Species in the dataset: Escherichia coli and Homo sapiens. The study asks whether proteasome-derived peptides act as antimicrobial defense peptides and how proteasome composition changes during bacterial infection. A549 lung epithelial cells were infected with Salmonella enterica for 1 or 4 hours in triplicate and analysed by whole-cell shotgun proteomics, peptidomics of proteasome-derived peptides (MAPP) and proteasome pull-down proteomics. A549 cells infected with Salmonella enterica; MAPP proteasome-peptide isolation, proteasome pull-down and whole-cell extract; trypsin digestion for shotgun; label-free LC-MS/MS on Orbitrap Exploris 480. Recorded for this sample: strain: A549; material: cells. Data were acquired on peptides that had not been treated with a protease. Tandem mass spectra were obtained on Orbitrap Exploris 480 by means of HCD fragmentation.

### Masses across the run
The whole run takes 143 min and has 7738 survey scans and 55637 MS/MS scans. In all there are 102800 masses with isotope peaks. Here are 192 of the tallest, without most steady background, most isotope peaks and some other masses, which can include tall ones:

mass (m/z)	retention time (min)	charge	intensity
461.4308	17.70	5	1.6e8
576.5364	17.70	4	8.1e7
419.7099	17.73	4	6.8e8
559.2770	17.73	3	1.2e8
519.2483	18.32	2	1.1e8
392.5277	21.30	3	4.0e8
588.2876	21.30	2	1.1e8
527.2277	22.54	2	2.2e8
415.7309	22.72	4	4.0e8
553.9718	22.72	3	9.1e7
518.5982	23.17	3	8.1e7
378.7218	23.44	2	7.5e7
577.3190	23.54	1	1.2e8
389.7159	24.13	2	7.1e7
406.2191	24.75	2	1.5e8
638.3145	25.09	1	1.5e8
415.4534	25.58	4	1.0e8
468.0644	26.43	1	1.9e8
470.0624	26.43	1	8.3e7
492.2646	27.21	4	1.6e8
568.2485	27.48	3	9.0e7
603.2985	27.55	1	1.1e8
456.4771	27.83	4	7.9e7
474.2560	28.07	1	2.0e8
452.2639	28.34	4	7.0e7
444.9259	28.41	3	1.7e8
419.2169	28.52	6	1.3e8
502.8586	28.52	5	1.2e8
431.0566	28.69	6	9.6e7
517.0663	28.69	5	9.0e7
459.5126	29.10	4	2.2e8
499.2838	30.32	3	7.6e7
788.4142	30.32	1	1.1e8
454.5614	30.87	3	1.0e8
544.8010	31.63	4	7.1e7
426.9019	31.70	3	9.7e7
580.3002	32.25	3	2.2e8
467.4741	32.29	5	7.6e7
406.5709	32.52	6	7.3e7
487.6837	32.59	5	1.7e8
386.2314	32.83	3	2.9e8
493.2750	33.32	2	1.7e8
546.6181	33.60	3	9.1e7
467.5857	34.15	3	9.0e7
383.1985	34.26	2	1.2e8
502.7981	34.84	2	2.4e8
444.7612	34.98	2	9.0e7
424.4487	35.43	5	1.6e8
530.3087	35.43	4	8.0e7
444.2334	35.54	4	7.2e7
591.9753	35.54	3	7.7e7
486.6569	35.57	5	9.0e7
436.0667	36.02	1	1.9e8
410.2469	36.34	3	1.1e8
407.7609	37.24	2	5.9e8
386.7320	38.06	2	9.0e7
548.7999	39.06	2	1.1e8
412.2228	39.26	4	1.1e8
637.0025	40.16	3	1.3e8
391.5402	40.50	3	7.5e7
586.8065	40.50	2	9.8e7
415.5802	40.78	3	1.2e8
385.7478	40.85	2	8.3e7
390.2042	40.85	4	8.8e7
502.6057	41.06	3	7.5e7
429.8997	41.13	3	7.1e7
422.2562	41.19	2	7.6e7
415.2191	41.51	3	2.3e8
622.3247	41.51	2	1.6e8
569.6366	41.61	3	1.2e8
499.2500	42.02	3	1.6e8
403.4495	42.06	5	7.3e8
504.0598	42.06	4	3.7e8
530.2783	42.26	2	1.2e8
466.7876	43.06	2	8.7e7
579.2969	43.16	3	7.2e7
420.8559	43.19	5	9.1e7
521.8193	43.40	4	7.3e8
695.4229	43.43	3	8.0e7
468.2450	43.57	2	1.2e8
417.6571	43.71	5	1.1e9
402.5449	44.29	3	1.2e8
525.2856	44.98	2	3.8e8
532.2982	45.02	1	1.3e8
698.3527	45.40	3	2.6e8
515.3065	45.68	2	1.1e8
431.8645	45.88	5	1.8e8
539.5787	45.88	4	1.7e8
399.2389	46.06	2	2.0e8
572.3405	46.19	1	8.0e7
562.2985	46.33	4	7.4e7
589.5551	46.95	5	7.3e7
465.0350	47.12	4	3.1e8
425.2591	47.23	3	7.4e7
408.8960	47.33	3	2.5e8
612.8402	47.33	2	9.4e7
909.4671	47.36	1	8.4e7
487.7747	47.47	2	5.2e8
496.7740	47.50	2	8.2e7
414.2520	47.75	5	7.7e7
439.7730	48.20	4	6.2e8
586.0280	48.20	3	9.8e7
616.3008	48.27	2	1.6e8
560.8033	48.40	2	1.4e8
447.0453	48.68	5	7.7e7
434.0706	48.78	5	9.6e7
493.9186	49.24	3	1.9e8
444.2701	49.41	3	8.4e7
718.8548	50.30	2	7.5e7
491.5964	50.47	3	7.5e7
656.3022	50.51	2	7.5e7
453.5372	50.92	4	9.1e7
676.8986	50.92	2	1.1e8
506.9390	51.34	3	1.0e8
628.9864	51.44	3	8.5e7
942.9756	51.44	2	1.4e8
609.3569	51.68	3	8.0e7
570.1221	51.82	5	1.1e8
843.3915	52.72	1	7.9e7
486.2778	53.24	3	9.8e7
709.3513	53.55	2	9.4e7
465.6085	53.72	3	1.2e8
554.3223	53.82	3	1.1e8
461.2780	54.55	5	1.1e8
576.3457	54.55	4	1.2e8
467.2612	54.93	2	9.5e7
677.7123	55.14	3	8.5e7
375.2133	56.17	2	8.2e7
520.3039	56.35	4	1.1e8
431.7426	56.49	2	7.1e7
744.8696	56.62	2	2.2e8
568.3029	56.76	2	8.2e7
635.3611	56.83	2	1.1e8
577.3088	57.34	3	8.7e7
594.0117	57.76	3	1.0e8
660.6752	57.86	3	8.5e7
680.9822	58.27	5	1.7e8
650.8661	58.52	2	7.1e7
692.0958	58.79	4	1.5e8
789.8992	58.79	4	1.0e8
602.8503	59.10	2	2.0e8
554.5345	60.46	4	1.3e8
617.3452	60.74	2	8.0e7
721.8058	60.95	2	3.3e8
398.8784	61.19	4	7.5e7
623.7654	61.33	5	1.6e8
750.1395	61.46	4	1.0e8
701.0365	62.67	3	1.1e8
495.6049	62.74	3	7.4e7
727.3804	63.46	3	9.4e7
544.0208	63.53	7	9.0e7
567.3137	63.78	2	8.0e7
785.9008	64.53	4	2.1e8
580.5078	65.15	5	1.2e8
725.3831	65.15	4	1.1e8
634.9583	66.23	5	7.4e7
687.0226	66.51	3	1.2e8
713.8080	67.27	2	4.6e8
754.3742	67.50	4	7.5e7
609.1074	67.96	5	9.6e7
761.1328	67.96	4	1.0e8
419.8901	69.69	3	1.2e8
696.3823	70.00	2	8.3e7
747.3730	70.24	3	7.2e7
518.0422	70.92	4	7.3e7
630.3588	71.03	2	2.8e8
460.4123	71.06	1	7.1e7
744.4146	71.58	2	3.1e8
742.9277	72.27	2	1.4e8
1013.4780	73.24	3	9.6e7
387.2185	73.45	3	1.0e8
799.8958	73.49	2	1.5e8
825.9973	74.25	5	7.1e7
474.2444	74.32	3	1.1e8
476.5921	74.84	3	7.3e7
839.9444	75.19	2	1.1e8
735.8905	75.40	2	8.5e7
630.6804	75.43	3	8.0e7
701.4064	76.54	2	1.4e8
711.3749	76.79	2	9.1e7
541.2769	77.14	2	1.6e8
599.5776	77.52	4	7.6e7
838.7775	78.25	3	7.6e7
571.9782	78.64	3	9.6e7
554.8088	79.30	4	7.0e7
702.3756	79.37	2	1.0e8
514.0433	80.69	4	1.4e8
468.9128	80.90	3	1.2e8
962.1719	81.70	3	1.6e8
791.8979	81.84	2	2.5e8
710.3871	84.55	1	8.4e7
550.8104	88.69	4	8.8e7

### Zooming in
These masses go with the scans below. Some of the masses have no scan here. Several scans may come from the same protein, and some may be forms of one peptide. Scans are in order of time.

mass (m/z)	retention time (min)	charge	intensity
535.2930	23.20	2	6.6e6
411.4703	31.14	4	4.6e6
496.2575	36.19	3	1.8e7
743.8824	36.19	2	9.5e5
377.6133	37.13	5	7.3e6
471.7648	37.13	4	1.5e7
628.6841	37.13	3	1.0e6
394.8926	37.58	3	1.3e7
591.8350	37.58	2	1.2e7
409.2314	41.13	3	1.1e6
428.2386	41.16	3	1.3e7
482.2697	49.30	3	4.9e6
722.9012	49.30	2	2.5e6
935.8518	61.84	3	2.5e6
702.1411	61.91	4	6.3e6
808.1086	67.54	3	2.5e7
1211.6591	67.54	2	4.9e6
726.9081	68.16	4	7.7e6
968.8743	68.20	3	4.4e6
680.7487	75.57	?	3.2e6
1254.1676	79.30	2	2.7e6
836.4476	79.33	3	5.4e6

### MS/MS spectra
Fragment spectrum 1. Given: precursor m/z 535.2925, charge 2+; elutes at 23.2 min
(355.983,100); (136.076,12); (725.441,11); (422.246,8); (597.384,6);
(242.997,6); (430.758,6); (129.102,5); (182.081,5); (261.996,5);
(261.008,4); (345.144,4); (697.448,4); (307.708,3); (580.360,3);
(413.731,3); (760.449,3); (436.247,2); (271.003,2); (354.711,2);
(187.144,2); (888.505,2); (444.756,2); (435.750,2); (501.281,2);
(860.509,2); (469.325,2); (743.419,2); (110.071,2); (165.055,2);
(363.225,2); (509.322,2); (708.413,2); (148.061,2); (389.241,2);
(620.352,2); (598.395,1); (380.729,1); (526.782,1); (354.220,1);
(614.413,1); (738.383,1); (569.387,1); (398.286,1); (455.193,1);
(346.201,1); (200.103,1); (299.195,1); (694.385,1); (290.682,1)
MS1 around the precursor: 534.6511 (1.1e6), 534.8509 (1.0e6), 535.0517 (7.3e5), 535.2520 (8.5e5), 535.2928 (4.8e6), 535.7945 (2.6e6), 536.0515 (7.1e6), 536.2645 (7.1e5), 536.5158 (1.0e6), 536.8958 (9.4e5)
Peptide call: RKLAQQYY, 90%
Protein: Proteasome subunit alpha type-2 (PSMA2, P25787)
Fragment ions: y1 at 182.08, y2 at 345.14, b3 at 398.29, b4 at 469.33, b5 at 597.38, b5^2+ at 299.20, b6 at 725.44, b6^2+ at 363.23, b7 at 888.51, b7^2+ at 444.76, y3-H2O at 455.19, b5-NH3 at 580.36, b5-NH3^2+ at 290.68, b6-NH3 at 708.41, b6-H2O^2+ at 354.22, b6-NH3^2+ at 354.71, b7-H2O^2+ at 435.75, b7-NH3^2+ at 436.25, a5 at 569.39, a6 at 697.45, a7 at 860.51, parent-NH3^2+ at 526.78, imm. Y at 136.08

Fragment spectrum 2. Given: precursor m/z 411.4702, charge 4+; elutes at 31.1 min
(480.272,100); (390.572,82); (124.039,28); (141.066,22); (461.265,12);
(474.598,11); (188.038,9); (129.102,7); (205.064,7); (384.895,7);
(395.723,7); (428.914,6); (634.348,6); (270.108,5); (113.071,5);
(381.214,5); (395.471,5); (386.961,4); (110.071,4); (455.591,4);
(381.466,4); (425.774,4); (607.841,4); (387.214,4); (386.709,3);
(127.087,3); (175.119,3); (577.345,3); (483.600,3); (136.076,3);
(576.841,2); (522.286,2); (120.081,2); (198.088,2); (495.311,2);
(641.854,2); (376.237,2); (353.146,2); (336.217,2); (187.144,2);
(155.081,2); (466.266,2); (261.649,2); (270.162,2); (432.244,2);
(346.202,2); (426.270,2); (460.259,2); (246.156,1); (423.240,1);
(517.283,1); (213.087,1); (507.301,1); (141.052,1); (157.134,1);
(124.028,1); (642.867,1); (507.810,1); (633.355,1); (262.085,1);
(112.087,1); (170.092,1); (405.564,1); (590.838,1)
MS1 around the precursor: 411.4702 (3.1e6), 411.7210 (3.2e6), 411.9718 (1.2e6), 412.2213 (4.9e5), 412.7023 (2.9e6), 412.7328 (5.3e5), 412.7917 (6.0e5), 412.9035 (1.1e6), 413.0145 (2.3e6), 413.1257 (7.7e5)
Peptide call: GM[Oxidation]GPDYRVLVHRAR, 99%
Protein: Proteasome subunit alpha type-2 (PSMA2, P25787)
Fragment ions: y1 at 175.12, y2 at 246.16, y4^2+ at 270.16, y6^2+ at 376.24, y7^2+ at 425.77, y8^3+ at 336.22, y9^3+ at 390.57, y10^2+ at 642.87, y10^3+ at 428.91, y11^3+ at 461.27, y11^4+ at 346.20, y12^3+ at 480.27, b2 at 205.06, b3 at 262.09, y4-NH3 at 522.29, y4-NH3^2+ at 261.65, y8-NH3^2+ at 495.31, y9-NH3^2+ at 576.84, y10-NH3^2+ at 634.35, b2-CH4SO at 141.07, b3-CH4SO at 198.09, parent-CH4SO^4+ at 395.47, internal-GP-CO at 127.09, internal-GP at 155.08, internal-PD at 213.09, internal-GPD at 270.11, imm. H at 110.07, imm. R-NH3 at 112.09, imm. Y at 136.08, parent-CH4SO^4+ iso1 at 395.72, y9-NH3^2+ iso1 at 577.35

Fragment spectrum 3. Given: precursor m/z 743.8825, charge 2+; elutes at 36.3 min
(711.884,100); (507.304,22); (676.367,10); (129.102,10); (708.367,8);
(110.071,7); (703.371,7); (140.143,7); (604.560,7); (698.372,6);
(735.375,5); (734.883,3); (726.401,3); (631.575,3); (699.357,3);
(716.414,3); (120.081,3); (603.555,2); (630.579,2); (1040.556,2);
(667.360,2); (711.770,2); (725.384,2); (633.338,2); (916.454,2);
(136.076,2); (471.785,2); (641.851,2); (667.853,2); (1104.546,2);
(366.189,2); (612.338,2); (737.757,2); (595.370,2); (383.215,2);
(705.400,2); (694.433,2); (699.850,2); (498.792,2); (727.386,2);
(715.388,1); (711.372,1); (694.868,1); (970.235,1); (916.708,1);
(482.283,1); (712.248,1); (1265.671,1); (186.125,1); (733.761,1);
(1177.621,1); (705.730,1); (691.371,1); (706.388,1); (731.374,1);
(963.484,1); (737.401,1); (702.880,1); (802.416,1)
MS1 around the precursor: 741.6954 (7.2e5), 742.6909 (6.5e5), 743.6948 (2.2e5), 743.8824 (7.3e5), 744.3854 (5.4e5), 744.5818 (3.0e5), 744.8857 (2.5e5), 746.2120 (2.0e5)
Peptide call: GM[Oxidation]GPDYRVLVHRA, 99%
Protein: Proteasome subunit alpha type-2 (PSMA2, P25787)
Fragment ions: y3 at 383.22, y4 at 482.28, y5 at 595.37, y6 at 694.43, y8^2+ at 507.30, y11^2+ at 641.85, b10 at 1104.55, b12^2+ at 699.36, y3-NH3 at 366.19, y8-NH3^2+ at 498.79, y11-NH3 at 1265.67, y11-NH3^2+ at 633.34, b10-CH4SO at 1040.56, parent-CH4SO^2+ at 711.88, parent-H2O^2+ at 734.88, parent-NH3^2+ at 735.38, imm. H at 110.07, imm. Y at 136.08

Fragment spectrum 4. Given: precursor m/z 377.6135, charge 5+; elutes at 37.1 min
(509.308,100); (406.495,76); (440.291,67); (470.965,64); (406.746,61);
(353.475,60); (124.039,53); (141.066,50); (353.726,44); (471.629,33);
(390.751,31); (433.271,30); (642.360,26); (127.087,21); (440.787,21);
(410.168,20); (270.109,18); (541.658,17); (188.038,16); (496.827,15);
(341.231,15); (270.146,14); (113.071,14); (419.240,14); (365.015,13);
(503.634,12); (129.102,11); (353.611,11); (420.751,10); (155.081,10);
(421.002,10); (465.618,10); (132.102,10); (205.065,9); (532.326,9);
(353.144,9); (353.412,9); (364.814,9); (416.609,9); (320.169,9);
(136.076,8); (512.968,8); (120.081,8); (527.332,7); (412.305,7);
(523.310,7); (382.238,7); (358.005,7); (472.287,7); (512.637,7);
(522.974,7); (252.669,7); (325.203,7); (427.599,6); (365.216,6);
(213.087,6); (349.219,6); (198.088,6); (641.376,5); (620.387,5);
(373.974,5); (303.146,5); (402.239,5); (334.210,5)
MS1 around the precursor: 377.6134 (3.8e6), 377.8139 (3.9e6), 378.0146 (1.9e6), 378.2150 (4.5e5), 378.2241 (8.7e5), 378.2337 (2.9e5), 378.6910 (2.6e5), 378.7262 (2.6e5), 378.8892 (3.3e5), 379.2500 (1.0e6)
Against scan 2, this peptide measures about 241.18 Da heavier. Recurring here: scan 2's b2. Shifted by that mass, divided by the ion's charge: scan 2's y4^2+ to 390.75 (y6^2+ here), y6^2+ to 496.83 (y8^2+ here), y8^3+ to 416.61 (y10^3+ here), y9^3+ to 470.97 (y11^3+ here), y10^3+ to 509.31 (y12^3+ here).
Peptide call: GM[Oxidation]GPDYRVLVHRARKL, 99%
Protein: Proteasome subunit alpha type-2 (PSMA2, P25787)
Fragment ions: y1 at 132.10, y6^2+ at 390.75, y8^2+ at 496.83, y10^3+ at 416.61, y11^3+ at 470.97, y12^3+ at 509.31, y13^3+ at 541.66, b2 at 205.07, y6-NH3^2+ at 382.24, b2-CH4SO at 141.07, b3-CH4SO at 198.09, b5-CH4SO at 410.17, parent-CH4SO^5+ at 364.81, internal-GPD at 270.11, internal-YRV at 419.24, internal-YRVL at 532.33, imm. Y at 136.08, parent-CH4SO^5+ iso1 at 365.02, parent-CH4SO^5+ iso2 at 365.22

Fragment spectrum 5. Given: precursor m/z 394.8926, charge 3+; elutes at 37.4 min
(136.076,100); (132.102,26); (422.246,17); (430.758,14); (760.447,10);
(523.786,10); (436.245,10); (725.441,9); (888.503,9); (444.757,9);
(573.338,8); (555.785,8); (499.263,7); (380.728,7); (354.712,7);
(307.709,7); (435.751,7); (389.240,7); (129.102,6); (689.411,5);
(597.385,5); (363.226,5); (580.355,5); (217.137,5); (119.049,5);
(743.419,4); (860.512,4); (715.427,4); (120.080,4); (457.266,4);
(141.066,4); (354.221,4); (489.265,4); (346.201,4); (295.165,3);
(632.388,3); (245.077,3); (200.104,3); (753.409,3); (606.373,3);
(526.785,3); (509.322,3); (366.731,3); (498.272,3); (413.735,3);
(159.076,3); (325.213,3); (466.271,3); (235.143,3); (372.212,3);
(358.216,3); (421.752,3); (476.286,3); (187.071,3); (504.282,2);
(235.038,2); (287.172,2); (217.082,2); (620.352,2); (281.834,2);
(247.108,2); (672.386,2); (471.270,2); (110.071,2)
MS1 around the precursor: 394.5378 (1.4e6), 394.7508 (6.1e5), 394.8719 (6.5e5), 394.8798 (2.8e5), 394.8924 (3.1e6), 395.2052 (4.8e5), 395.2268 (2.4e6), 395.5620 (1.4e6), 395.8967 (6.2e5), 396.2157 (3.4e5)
Compared with scan 1, the neutral mass is about 113.09 Da heavier. The peaks in common include that scan's b5, b6, b6^2+, b7 and b7^2+. Moved by the same mass: scan 1's y1 to 295.17 (y2 here).
Peptide call: RKLAQQYYL, 95%
Protein: Proteasome subunit alpha type-2 (PSMA2, P25787)
Fragment ions: y1 at 132.10, y2 at 295.17, b5 at 597.39, b6 at 725.44, b6^2+ at 363.23, b7 at 888.50, b7^2+ at 444.76, b5-NH3 at 580.36, b6-H2O^2+ at 354.22, b6-NH3^2+ at 354.71, b7-H2O^2+ at 435.75, b7-NH3^2+ at 436.25, a7 at 860.51, internal-AQ at 200.10, imm. Y at 136.08

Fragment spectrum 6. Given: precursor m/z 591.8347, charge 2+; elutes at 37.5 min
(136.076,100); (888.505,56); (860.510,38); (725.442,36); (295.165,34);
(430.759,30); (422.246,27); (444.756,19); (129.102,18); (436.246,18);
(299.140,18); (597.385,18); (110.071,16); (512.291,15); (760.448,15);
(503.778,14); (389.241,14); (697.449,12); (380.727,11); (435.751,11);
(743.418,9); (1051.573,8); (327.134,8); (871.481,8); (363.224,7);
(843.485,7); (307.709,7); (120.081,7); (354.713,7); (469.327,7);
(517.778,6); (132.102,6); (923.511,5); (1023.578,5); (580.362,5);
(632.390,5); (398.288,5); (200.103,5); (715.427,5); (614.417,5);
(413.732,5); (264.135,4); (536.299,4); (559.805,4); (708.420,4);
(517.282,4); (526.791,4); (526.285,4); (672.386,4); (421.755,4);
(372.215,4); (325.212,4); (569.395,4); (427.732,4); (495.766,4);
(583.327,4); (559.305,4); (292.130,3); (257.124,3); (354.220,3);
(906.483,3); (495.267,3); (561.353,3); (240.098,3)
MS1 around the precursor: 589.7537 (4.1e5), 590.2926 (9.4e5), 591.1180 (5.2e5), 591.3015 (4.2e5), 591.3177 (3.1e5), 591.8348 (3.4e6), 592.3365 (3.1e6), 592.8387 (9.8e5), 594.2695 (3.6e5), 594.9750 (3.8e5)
The same neutral mass as scan 5, in a different charge state and at about the same time. The peaks in common include scan 5's b5, b6, b6^2+, b7, b7^2+, y1 and y2.
Peptide call: RKLAQQYYL, 99%
Protein: Proteasome subunit alpha type-2 (PSMA2, P25787)
Fragment ions: y1 at 132.10, y2 at 295.17, b3 at 398.29, b4 at 469.33, b5 at 597.39, b6 at 725.44, b6^2+ at 363.22, b7 at 888.51, b7^2+ at 444.76, b8 at 1051.57, b8^2+ at 526.29, b5-NH3 at 580.36, b6-NH3 at 708.42, b6-H2O^2+ at 354.22, b6-NH3^2+ at 354.71, b7-NH3 at 871.48, b7-H2O^2+ at 435.75, b7-NH3^2+ at 436.25, b8-H2O^2+ at 517.28, b8-NH3^2+ at 517.78, a6 at 697.45, a7 at 860.51, a8 at 1023.58, parent-NH3^2+ at 583.33, internal-AQ at 200.10, internal-QQ at 257.12, internal-QY-CO at 264.14, internal-QY at 292.13, internal-YY-CO at 299.14, internal-YY at 327.13, imm. Y at 136.08, b8^2+ iso1 at 526.79

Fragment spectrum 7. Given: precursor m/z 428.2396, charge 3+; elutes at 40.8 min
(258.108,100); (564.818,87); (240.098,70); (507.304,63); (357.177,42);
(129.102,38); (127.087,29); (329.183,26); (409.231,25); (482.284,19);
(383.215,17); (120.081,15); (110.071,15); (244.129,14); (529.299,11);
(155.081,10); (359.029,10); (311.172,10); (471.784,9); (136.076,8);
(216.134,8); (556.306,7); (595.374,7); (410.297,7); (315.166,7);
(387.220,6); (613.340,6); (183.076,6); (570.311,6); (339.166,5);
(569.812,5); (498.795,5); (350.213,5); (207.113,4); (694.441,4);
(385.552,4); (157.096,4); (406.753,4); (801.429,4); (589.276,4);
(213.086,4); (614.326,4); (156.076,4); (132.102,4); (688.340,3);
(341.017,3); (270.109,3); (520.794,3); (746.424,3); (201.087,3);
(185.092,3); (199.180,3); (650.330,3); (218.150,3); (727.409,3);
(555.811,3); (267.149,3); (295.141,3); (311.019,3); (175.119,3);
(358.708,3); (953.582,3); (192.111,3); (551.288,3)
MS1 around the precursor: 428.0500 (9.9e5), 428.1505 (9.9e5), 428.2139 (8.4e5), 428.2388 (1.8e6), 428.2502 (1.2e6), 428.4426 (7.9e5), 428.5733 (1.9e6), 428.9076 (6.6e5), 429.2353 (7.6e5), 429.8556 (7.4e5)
Relative to scan 3, the neutral mass is about 204.05 Da lighter. The peaks in common include scan 3's y3, y4, y5, y6 and y8^2+.
Peptide call: GPDYRVLVHRA, 99%
Protein: Proteasome subunit alpha type-2 (PSMA2, P25787)
Fragment ions: y3 at 383.22, y3^2+ at 192.11, y4 at 482.28, y5 at 595.37, y6 at 694.44, y8^2+ at 507.30, y9^2+ at 564.82, y10^2+ at 613.34, y10^3+ at 409.23, b2 at 155.08, b3 at 270.11, b5 at 589.28, b5^2+ at 295.14, b6 at 688.34, b7 at 801.43, y8-NH3^2+ at 498.80, y9-H2O^2+ at 555.81, y9-NH3^2+ at 556.31, a2 at 127.09, imm. H at 110.07, imm. Y at 136.08

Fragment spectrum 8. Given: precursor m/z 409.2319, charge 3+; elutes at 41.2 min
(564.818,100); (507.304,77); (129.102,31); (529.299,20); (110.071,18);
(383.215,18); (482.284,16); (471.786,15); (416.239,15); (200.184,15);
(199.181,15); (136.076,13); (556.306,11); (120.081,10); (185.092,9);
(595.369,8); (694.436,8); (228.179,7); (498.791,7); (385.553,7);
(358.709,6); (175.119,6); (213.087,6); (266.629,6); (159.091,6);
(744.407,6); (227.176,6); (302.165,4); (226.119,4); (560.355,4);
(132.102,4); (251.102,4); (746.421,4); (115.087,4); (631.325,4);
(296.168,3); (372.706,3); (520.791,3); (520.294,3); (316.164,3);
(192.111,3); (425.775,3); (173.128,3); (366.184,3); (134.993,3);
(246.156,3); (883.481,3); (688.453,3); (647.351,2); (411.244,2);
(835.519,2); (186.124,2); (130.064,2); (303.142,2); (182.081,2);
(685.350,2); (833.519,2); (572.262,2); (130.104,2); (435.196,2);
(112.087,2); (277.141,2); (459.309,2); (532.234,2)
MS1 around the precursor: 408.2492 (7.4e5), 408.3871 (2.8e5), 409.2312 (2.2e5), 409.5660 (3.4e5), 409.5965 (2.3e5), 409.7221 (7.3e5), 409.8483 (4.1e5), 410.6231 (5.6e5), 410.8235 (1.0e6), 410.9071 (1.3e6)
Compared with scan 7, this peptide measures about 57.02 Da lighter. Shared peaks include scan 7's y3, y3^2+, y4, y5, y6, y8^2+ and y9^2+. Moved by the same mass, divided by the ion's charge: scan 7's b3 to 213.09 (b2 here), b5^2+ to 266.63 (b4^2+ here), b6 to 631.33 (b5 here), b7 to 744.41 (b6 here).
Peptide call: PDYRVLVHRA, 99%
Protein: Proteasome subunit alpha type-2 (PSMA2, P25787)
Fragment ions: y2 at 246.16, y3 at 383.22, y3^2+ at 192.11, y4 at 482.28, y5 at 595.37, y6 at 694.44, y7^2+ at 425.78, y8^2+ at 507.30, y9^2+ at 564.82, b2 at 213.09, b4^2+ at 266.63, b5 at 631.33, b5^2+ at 316.16, b6 at 744.41, b6^2+ at 372.71, y7-NH3 at 833.52, y8-NH3^2+ at 498.79, y9-NH3^2+ at 556.31, a2 at 185.09, internal-DYR at 435.20, imm. H at 110.07, imm. R-NH3 at 112.09, imm. Y at 136.08

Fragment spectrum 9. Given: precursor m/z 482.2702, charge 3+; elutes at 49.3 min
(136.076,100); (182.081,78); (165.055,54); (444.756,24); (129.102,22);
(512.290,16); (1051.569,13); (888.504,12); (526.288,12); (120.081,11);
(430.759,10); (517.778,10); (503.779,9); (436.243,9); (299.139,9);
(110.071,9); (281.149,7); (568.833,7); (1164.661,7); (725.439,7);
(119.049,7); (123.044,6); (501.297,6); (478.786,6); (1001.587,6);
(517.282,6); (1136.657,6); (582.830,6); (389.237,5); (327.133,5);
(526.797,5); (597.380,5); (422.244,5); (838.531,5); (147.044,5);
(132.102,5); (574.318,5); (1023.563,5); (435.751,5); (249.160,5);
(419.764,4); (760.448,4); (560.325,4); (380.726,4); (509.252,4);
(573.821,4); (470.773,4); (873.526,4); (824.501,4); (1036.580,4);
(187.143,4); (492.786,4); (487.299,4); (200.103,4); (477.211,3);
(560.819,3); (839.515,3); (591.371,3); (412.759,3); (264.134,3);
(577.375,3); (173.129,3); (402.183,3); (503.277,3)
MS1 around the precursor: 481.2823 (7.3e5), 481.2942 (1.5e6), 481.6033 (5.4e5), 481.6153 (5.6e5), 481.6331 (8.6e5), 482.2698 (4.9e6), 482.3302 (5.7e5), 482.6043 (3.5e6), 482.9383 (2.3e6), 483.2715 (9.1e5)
Compared with scan 5, the neutral mass is about 262.13 Da heavier. Recurring here: scan 5's b5, b6, b7 and b7^2+.
Peptide call: RKLAQQYYLVY, 98%
Protein: Proteasome subunit alpha type-2 (PSMA2, P25787)
Fragment ions: y1 at 182.08, y2 at 281.15, b5 at 597.38, b6 at 725.44, b7 at 888.50, b7^2+ at 444.76, b8 at 1051.57, b8^2+ at 526.29, b9 at 1164.66, b9^2+ at 582.83, b7-H2O^2+ at 435.75, b7-NH3^2+ at 436.24, b8-H2O^2+ at 517.28, b8-NH3^2+ at 517.78, b9-H2O^2+ at 573.82, b9-NH3^2+ at 574.32, a9 at 1136.66, internal-AQ at 200.10, internal-YY-CO at 299.14, internal-YY at 327.13, imm. Y at 136.08

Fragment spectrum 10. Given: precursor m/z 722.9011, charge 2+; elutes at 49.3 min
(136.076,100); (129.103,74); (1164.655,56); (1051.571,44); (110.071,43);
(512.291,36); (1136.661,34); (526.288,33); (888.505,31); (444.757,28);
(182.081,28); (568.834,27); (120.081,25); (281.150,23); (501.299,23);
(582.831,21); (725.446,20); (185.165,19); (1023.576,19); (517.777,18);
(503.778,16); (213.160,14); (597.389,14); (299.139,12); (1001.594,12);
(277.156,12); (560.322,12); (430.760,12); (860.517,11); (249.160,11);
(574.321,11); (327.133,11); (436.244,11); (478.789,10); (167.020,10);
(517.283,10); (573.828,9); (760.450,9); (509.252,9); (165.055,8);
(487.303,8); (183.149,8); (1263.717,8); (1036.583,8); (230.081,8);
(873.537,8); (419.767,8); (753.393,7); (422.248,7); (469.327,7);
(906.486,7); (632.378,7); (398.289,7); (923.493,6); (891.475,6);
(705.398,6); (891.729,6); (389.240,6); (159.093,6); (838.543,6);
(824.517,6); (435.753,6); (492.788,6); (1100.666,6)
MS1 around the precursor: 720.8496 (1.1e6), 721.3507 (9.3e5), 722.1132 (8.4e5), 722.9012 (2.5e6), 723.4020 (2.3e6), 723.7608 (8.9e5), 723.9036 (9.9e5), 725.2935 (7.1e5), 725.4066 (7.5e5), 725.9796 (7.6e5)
The same neutral mass as scan 9, at another charge and at about the same time. Recurring here: that scan's b7, b7^2+, b8, b8^2+, b9, b9^2+, y1 and y2.
Peptide call: RKLAQQYYLVY, 99%
Protein: Proteasome subunit alpha type-2 (PSMA2, P25787)
Fragment ions: y1 at 182.08, y2 at 281.15, b3 at 398.29, b4 at 469.33, b5 at 597.39, b6 at 725.45, b7 at 888.51, b7^2+ at 444.76, b8 at 1051.57, b8^2+ at 526.29, b9 at 1164.66, b9^2+ at 582.83, b10 at 1263.72, b7-H2O^2+ at 435.75, b7-NH3^2+ at 436.24, b8-H2O^2+ at 517.28, b8-NH3^2+ at 517.78, b9-H2O^2+ at 573.83, b9-NH3^2+ at 574.32, a7 at 860.52, a8 at 1023.58, a9 at 1136.66, internal-LV-CO at 185.17, internal-LV at 213.16, internal-YL-CO at 249.16, internal-YL at 277.16, internal-YY-CO at 299.14, internal-YY at 327.13, imm. Y at 136.08

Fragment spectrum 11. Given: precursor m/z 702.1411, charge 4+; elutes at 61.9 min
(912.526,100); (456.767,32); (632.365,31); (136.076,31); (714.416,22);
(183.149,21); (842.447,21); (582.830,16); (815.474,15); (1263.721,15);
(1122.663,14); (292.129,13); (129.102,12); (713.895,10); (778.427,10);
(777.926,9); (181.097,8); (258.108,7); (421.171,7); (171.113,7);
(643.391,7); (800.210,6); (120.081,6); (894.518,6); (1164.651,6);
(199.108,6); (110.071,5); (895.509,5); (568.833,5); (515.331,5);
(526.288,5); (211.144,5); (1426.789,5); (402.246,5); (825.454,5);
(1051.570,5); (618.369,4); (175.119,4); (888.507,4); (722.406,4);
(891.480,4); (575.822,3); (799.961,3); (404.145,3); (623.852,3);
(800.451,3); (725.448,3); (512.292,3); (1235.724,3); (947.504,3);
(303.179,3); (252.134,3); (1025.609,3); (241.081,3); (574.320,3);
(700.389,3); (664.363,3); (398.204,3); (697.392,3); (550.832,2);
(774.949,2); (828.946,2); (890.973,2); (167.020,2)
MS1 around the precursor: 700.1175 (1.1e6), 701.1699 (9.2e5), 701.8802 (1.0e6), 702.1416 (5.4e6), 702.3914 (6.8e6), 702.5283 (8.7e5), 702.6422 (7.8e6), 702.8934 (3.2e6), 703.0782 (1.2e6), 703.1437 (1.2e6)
Compared with scan 9, the neutral mass is about 1360.75 Da heavier. Recurring here: scan 9's b6, b7, b8, b8^2+, b9 and b9^2+.
Peptide call: RKLAQQYYLVYQEPIPTAQLVQR, 99%
Protein: Proteasome subunit alpha type-2 (PSMA2, P25787)
Fragment ions: y1 at 175.12, y2 at 303.18, y3 at 402.25, y4 at 515.33, y5 at 643.39, y7 at 815.47, y8 at 912.53, y8^2+ at 456.77, y9 at 1025.61, y10 at 1122.66, b6 at 725.45, b7 at 888.51, b8 at 1051.57, b8^2+ at 526.29, b9 at 1164.65, b9^2+ at 582.83, b10 at 1263.72, b10^2+ at 632.37, b11 at 1426.79, b11^2+ at 713.90, b12^2+ at 777.93, b13^2+ at 842.45, b14^2+ at 890.97, b16^3+ at 664.36, y8-H2O at 894.52, y8-NH3 at 895.51, b9-NH3^2+ at 574.32, b10-NH3^2+ at 623.85, a10 at 1235.72, internal-PT-CO at 171.11, internal-PT-H2O at 181.10, internal-PI-CO at 183.15, internal-PT at 199.11, internal-PI at 211.14, internal-QE at 258.11, internal-QY at 292.13, internal-PTAQ at 398.20, internal-YQE at 421.17, imm. Y at 136.08, b12^2+ iso1 at 778.43, b14^2+ iso1 at 891.48

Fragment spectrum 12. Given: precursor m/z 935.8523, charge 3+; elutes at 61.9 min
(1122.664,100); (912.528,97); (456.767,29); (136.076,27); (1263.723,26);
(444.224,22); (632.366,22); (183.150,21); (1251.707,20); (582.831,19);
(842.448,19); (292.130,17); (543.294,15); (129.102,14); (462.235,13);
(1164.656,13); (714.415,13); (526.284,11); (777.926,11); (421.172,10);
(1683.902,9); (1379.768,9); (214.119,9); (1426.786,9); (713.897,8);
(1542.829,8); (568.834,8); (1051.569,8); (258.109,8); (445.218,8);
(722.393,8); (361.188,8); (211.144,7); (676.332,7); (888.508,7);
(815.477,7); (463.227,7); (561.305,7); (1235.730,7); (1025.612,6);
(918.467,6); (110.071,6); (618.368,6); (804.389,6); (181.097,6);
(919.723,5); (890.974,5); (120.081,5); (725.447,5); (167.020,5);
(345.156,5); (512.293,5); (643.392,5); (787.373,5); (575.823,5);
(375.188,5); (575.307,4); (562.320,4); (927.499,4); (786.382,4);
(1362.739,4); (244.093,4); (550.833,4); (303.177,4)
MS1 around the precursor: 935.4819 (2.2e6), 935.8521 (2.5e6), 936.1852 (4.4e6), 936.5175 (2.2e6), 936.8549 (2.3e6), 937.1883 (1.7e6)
Same neutral mass as scan 11, in a different charge state and at about the same time. Shared peaks include scan 11's b14^2+, y2, y5, y7, y8, y8^2+, y9 and y10.
Peptide call: RKLAQQYYLVYQEPIPTAQLVQR, 99%
Protein: Proteasome subunit alpha type-2 (PSMA2, P25787)
Fragment ions: y2 at 303.18, y5 at 643.39, y7 at 815.48, y8 at 912.53, y8^2+ at 456.77, y9 at 1025.61, y10 at 1122.66, y11 at 1251.71, y12 at 1379.77, y13 at 1542.83, b6 at 725.45, b7 at 888.51, b8 at 1051.57, b8^2+ at 526.28, b9 at 1164.66, b9^2+ at 582.83, b10 at 1263.72, b10^2+ at 632.37, b11 at 1426.79, b11^2+ at 713.90, b12^2+ at 777.93, b13 at 1683.90, b13^2+ at 842.45, b14^2+ at 890.97, y12-NH3 at 1362.74, a10 at 1235.73, internal-PI-CO at 183.15, internal-PI at 211.14, internal-QE at 258.11, internal-QY at 292.13, internal-YQE at 421.17, imm. Y at 136.08

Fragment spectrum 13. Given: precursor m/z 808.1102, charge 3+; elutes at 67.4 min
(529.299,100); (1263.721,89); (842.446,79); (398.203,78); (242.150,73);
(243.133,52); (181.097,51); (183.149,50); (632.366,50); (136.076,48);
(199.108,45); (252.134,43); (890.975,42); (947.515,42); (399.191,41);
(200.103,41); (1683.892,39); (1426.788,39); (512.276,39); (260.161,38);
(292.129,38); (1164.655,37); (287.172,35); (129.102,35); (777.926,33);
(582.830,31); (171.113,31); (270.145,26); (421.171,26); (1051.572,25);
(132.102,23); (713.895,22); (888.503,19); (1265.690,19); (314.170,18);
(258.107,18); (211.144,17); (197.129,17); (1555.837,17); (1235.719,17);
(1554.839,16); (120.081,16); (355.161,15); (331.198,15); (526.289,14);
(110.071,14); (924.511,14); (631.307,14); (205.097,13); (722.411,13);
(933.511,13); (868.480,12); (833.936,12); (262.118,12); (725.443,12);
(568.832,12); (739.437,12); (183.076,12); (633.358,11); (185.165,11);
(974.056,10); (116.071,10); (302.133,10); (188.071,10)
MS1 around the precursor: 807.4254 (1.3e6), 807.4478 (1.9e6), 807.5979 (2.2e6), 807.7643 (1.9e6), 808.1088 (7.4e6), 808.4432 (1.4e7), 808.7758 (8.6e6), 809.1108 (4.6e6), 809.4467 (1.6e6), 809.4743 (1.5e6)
Compared with scan 12, this peptide measures about 383.23 Da lighter. Shared peaks include scan 12's b10, b10^2+, b11, b11^2+, b12^2+, b13, b13^2+ and b14^2+. Moved by the same mass: scan 12's y5 to 260.16 (y2 here), y8 to 529.30 (y5 here), y10 to 739.44 (y7 here), y11 to 868.48 (y8 here).
Peptide call: RKLAQQYYLVYQEPIPTAQL, 99%
Protein: Proteasome subunit alpha type-2 (PSMA2, P25787)
Fragment ions: y1 at 132.10, y2 at 260.16, y3 at 331.20, y5 at 529.30, y7 at 739.44, y8 at 868.48, b6 at 725.44, b7 at 888.50, b8 at 1051.57, b8^2+ at 526.29, b9 at 1164.66, b9^2+ at 582.83, b10 at 1263.72, b10^2+ at 632.37, b11 at 1426.79, b11^2+ at 713.90, b12 at 1554.84, b12^2+ at 777.93, b13 at 1683.89, b13^2+ at 842.45, b14^2+ at 890.98, b15^2+ at 947.52, y2-H2O at 242.15, y2-NH3 at 243.13, y3-NH3 at 314.17, y5-NH3 at 512.28, y7-NH3 at 722.41, b13-NH3^2+ at 833.94, a10 at 1235.72, internal-PT-CO at 171.11, internal-PT-H2O at 181.10, internal-PI-CO at 183.15, internal-PT at 199.11, internal-AQ at 200.10, internal-PI at 211.14, internal-PTA-H2O at 252.13, internal-QE at 258.11, internal-PTA at 270.15, internal-QY at 292.13, internal-QEP at 355.16, internal-PTAQ at 398.20, internal-YQE at 421.17, imm. Y at 136.08, b12 iso1 at 1555.84

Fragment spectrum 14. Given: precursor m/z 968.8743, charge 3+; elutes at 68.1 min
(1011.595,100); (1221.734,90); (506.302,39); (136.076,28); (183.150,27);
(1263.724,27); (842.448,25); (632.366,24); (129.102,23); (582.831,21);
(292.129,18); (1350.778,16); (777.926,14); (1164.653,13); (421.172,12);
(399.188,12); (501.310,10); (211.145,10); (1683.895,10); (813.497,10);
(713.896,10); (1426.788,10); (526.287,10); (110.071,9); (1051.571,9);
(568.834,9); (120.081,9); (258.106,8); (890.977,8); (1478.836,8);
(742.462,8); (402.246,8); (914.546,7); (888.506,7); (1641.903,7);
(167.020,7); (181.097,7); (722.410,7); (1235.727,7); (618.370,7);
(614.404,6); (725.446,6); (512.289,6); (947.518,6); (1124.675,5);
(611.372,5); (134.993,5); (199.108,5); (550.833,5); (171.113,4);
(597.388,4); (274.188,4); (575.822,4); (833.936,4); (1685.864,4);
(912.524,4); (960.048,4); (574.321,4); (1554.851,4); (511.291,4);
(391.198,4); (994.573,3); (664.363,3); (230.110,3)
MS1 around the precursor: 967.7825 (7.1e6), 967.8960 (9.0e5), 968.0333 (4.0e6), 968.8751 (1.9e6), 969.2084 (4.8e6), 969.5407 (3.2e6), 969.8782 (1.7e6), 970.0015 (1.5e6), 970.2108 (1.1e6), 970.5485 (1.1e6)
Relative to scan 11, this peptide measures about 99.07 Da heavier. The peaks in common include that scan's b9^2+, b10, b10^2+, b11, b11^2+, b12^2+, b13^2+ and b14^2+. Shifted by that mass: scan 11's y1 to 274.19 (y2 here), y2 to 402.25 (y3 here), y3 to 501.31 (y4 here), y4 to 614.40 (y5 here), y5 to 742.46 (y6 here).
Peptide call: RKLAQQYYLVYQEPIPTAQLVQRV, 98%
Protein: Proteasome subunit alpha type-2 (PSMA2, P25787)
Fragment ions: y2 at 274.19, y3 at 402.25, y4 at 501.31, y5 at 614.40, y6 at 742.46, y7 at 813.50, y8 at 914.55, y9 at 1011.60, y9^2+ at 506.30, y10 at 1124.68, y11 at 1221.73, y11^2+ at 611.37, y12 at 1350.78, y13 at 1478.84, y14 at 1641.90, b5 at 597.39, b6 at 725.45, b7 at 888.51, b8 at 1051.57, b8^2+ at 526.29, b9 at 1164.65, b9^2+ at 582.83, b10 at 1263.72, b10^2+ at 632.37, b11 at 1426.79, b11^2+ at 713.90, b12 at 1554.85, b12^2+ at 777.93, b13 at 1683.90, b13^2+ at 842.45, b14^2+ at 890.98, b15^2+ at 947.52, y9-NH3 at 994.57, b9-NH3^2+ at 574.32, b13-NH3^2+ at 833.94, a10 at 1235.73, internal-PT-CO at 171.11, internal-PT-H2O at 181.10, internal-PI-CO at 183.15, internal-PT at 199.11, internal-PI at 211.15, internal-QY at 292.13, internal-VYQ at 391.20, internal-YQE at 421.17, internal-PTAQL at 511.29, imm. Y at 136.08

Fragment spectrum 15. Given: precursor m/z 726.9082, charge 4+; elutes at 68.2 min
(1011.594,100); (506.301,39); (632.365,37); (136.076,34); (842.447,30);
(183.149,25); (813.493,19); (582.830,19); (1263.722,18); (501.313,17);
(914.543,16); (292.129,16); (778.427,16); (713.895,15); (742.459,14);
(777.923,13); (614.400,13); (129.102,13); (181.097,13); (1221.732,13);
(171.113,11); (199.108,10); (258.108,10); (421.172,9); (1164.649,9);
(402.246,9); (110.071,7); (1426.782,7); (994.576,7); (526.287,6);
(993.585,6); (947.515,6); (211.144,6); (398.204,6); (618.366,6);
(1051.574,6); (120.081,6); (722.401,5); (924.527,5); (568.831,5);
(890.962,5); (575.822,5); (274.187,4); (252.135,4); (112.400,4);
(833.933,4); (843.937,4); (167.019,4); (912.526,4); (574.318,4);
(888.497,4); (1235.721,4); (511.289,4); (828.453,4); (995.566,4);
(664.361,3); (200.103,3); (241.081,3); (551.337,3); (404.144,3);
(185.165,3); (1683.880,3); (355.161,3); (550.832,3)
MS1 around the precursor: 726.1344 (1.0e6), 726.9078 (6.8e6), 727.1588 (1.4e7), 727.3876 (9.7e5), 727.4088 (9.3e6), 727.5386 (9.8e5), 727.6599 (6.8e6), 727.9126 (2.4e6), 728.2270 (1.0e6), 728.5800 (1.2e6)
Same neutral mass as scan 14, in a different charge state and at about the same time. Shared peaks include scan 14's y4, y5, y6, y7, y8, y9, y9^2+ and y11.
Peptide call: RKLAQQYYLVYQEPIPTAQLVQRV, 99%
Protein: Proteasome subunit alpha type-2 (PSMA2, P25787)
Fragment ions: y2 at 274.19, y3 at 402.25, y4 at 501.31, y5 at 614.40, y6 at 742.46, y7 at 813.49, y8 at 914.54, y9 at 1011.59, y9^2+ at 506.30, y11 at 1221.73, b7 at 888.50, b8 at 1051.57, b8^2+ at 526.29, b9 at 1164.65, b9^2+ at 582.83, b10 at 1263.72, b10^2+ at 632.37, b11 at 1426.78, b11^2+ at 713.90, b12^2+ at 777.92, b13 at 1683.88, b13^2+ at 842.45, b15^2+ at 947.52, b16^3+ at 664.36, y9-H2O at 993.59, y9-NH3 at 994.58, b9-NH3^2+ at 574.32, b13-NH3^2+ at 833.93, a10 at 1235.72, parent-H2O^4+ at 722.40, internal-PT-CO at 171.11, internal-PT-H2O at 181.10, internal-PI-CO at 183.15, internal-PT at 199.11, internal-AQ at 200.10, internal-PI at 211.14, internal-QE at 258.11, internal-QY at 292.13, internal-QEP at 355.16, internal-PTAQ at 398.20, internal-YQE at 421.17, internal-PTAQL at 511.29, imm. Y at 136.08, b12^2+ iso1 at 778.43

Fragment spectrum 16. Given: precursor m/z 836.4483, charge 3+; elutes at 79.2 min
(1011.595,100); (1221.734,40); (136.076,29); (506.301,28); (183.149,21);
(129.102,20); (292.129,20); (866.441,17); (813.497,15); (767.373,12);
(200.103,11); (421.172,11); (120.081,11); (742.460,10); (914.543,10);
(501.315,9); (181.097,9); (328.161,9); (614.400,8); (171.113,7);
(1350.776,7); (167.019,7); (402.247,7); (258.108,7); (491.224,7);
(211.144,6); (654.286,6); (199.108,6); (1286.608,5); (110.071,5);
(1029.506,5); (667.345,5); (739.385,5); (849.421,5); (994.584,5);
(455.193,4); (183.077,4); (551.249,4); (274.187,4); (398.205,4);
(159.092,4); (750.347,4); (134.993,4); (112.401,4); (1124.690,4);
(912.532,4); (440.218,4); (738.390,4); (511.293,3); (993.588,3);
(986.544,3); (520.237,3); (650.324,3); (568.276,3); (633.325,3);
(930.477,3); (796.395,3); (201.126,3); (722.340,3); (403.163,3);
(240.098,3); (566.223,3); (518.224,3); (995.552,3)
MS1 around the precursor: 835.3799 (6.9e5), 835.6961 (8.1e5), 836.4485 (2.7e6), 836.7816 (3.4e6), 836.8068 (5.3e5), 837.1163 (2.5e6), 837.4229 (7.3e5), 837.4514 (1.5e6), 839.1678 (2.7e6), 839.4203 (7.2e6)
Relative to scan 14, the neutral mass is about 397.28 Da lighter. The peaks in common include that scan's y6, y7, y8, y9, y9^2+, y10, y11 and y12. Moved by the same mass: scan 14's b5 to 200.10 (b2 here), b6 to 328.16 (b3 here), b7 to 491.22 (b4 here), b8 to 654.29 (b5 here), b9 to 767.37 (b6 here).
Peptide call: AQQYYLVYQEPIPTAQLVQRV, 99%
Protein: Proteasome subunit alpha type-2 (PSMA2, P25787)
Fragment ions: y2 at 274.19, y3 at 402.25, y4 at 501.32, y5 at 614.40, y6 at 742.46, y7 at 813.50, y8 at 914.54, y9 at 1011.60, y9^2+ at 506.30, y10 at 1124.69, y11 at 1221.73, y12 at 1350.78, b2 at 200.10, b3 at 328.16, b4 at 491.22, b5 at 654.29, b6 at 767.37, b7 at 866.44, b8 at 1029.51, b10 at 1286.61, y9-H2O at 993.59, b2-NH3 at 183.08, b6-NH3 at 750.35, b7-NH3 at 849.42, internal-PT-CO at 171.11, internal-PT-H2O at 181.10, internal-PI-CO at 183.15, internal-PT at 199.11, internal-PI at 211.14, internal-QE-H2O at 240.10, internal-QE at 258.11, internal-QY at 292.13, internal-PTAQ at 398.21, internal-YQE-H2O at 403.16, internal-YQE at 421.17, internal-YYL at 440.22, internal-QYY at 455.19, internal-YQEP at 518.22, internal-VYQE at 520.24, internal-QYYL at 568.28, imm. Y at 136.08

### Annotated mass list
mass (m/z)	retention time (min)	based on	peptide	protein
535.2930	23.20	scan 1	RKLAQQYY	PSMA2
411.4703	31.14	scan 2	GM[Oxidation]GPDYRVLVHRAR	PSMA2
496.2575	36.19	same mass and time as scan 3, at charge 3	GM[Oxidation]GPDYRVLVHRA	PSMA2
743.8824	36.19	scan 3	GM[Oxidation]GPDYRVLVHRA	PSMA2
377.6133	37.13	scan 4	GM[Oxidation]GPDYRVLVHRARKL	PSMA2
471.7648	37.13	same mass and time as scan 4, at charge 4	GM[Oxidation]GPDYRVLVHRARKL	PSMA2
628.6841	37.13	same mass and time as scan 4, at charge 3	GM[Oxidation]GPDYRVLVHRARKL	PSMA2
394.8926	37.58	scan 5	RKLAQQYYL	PSMA2
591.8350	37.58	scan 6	RKLAQQYYL	PSMA2
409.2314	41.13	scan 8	PDYRVLVHRA	PSMA2
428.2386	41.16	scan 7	GPDYRVLVHRA	PSMA2
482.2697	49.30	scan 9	RKLAQQYYLVY	PSMA2
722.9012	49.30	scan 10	RKLAQQYYLVY	PSMA2
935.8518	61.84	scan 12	RKLAQQYYLVYQEPIPTAQLVQR	PSMA2
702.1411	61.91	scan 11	RKLAQQYYLVYQEPIPTAQLVQR	PSMA2
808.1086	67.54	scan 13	RKLAQQYYLVYQEPIPTAQL	PSMA2
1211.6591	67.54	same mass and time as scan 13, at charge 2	RKLAQQYYLVYQEPIPTAQL	PSMA2
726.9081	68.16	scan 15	RKLAQQYYLVYQEPIPTAQLVQRV	PSMA2
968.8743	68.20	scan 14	RKLAQQYYLVYQEPIPTAQLVQRV	PSMA2
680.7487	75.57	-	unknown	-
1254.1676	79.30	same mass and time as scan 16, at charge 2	AQQYYLVYQEPIPTAQLVQRV	PSMA2
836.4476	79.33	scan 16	AQQYYLVYQEPIPTAQLVQRV	PSMA2

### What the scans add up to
- Scans 1, 2, 3, 4, 5, 6, 7, 8, 9, 10, 11, 12, 13, 14, 15 and 16: 12 peptides of Proteasome subunit alpha type-2 (PSMA2, P25787). These scans cover residues 78-114 of its 234 residues.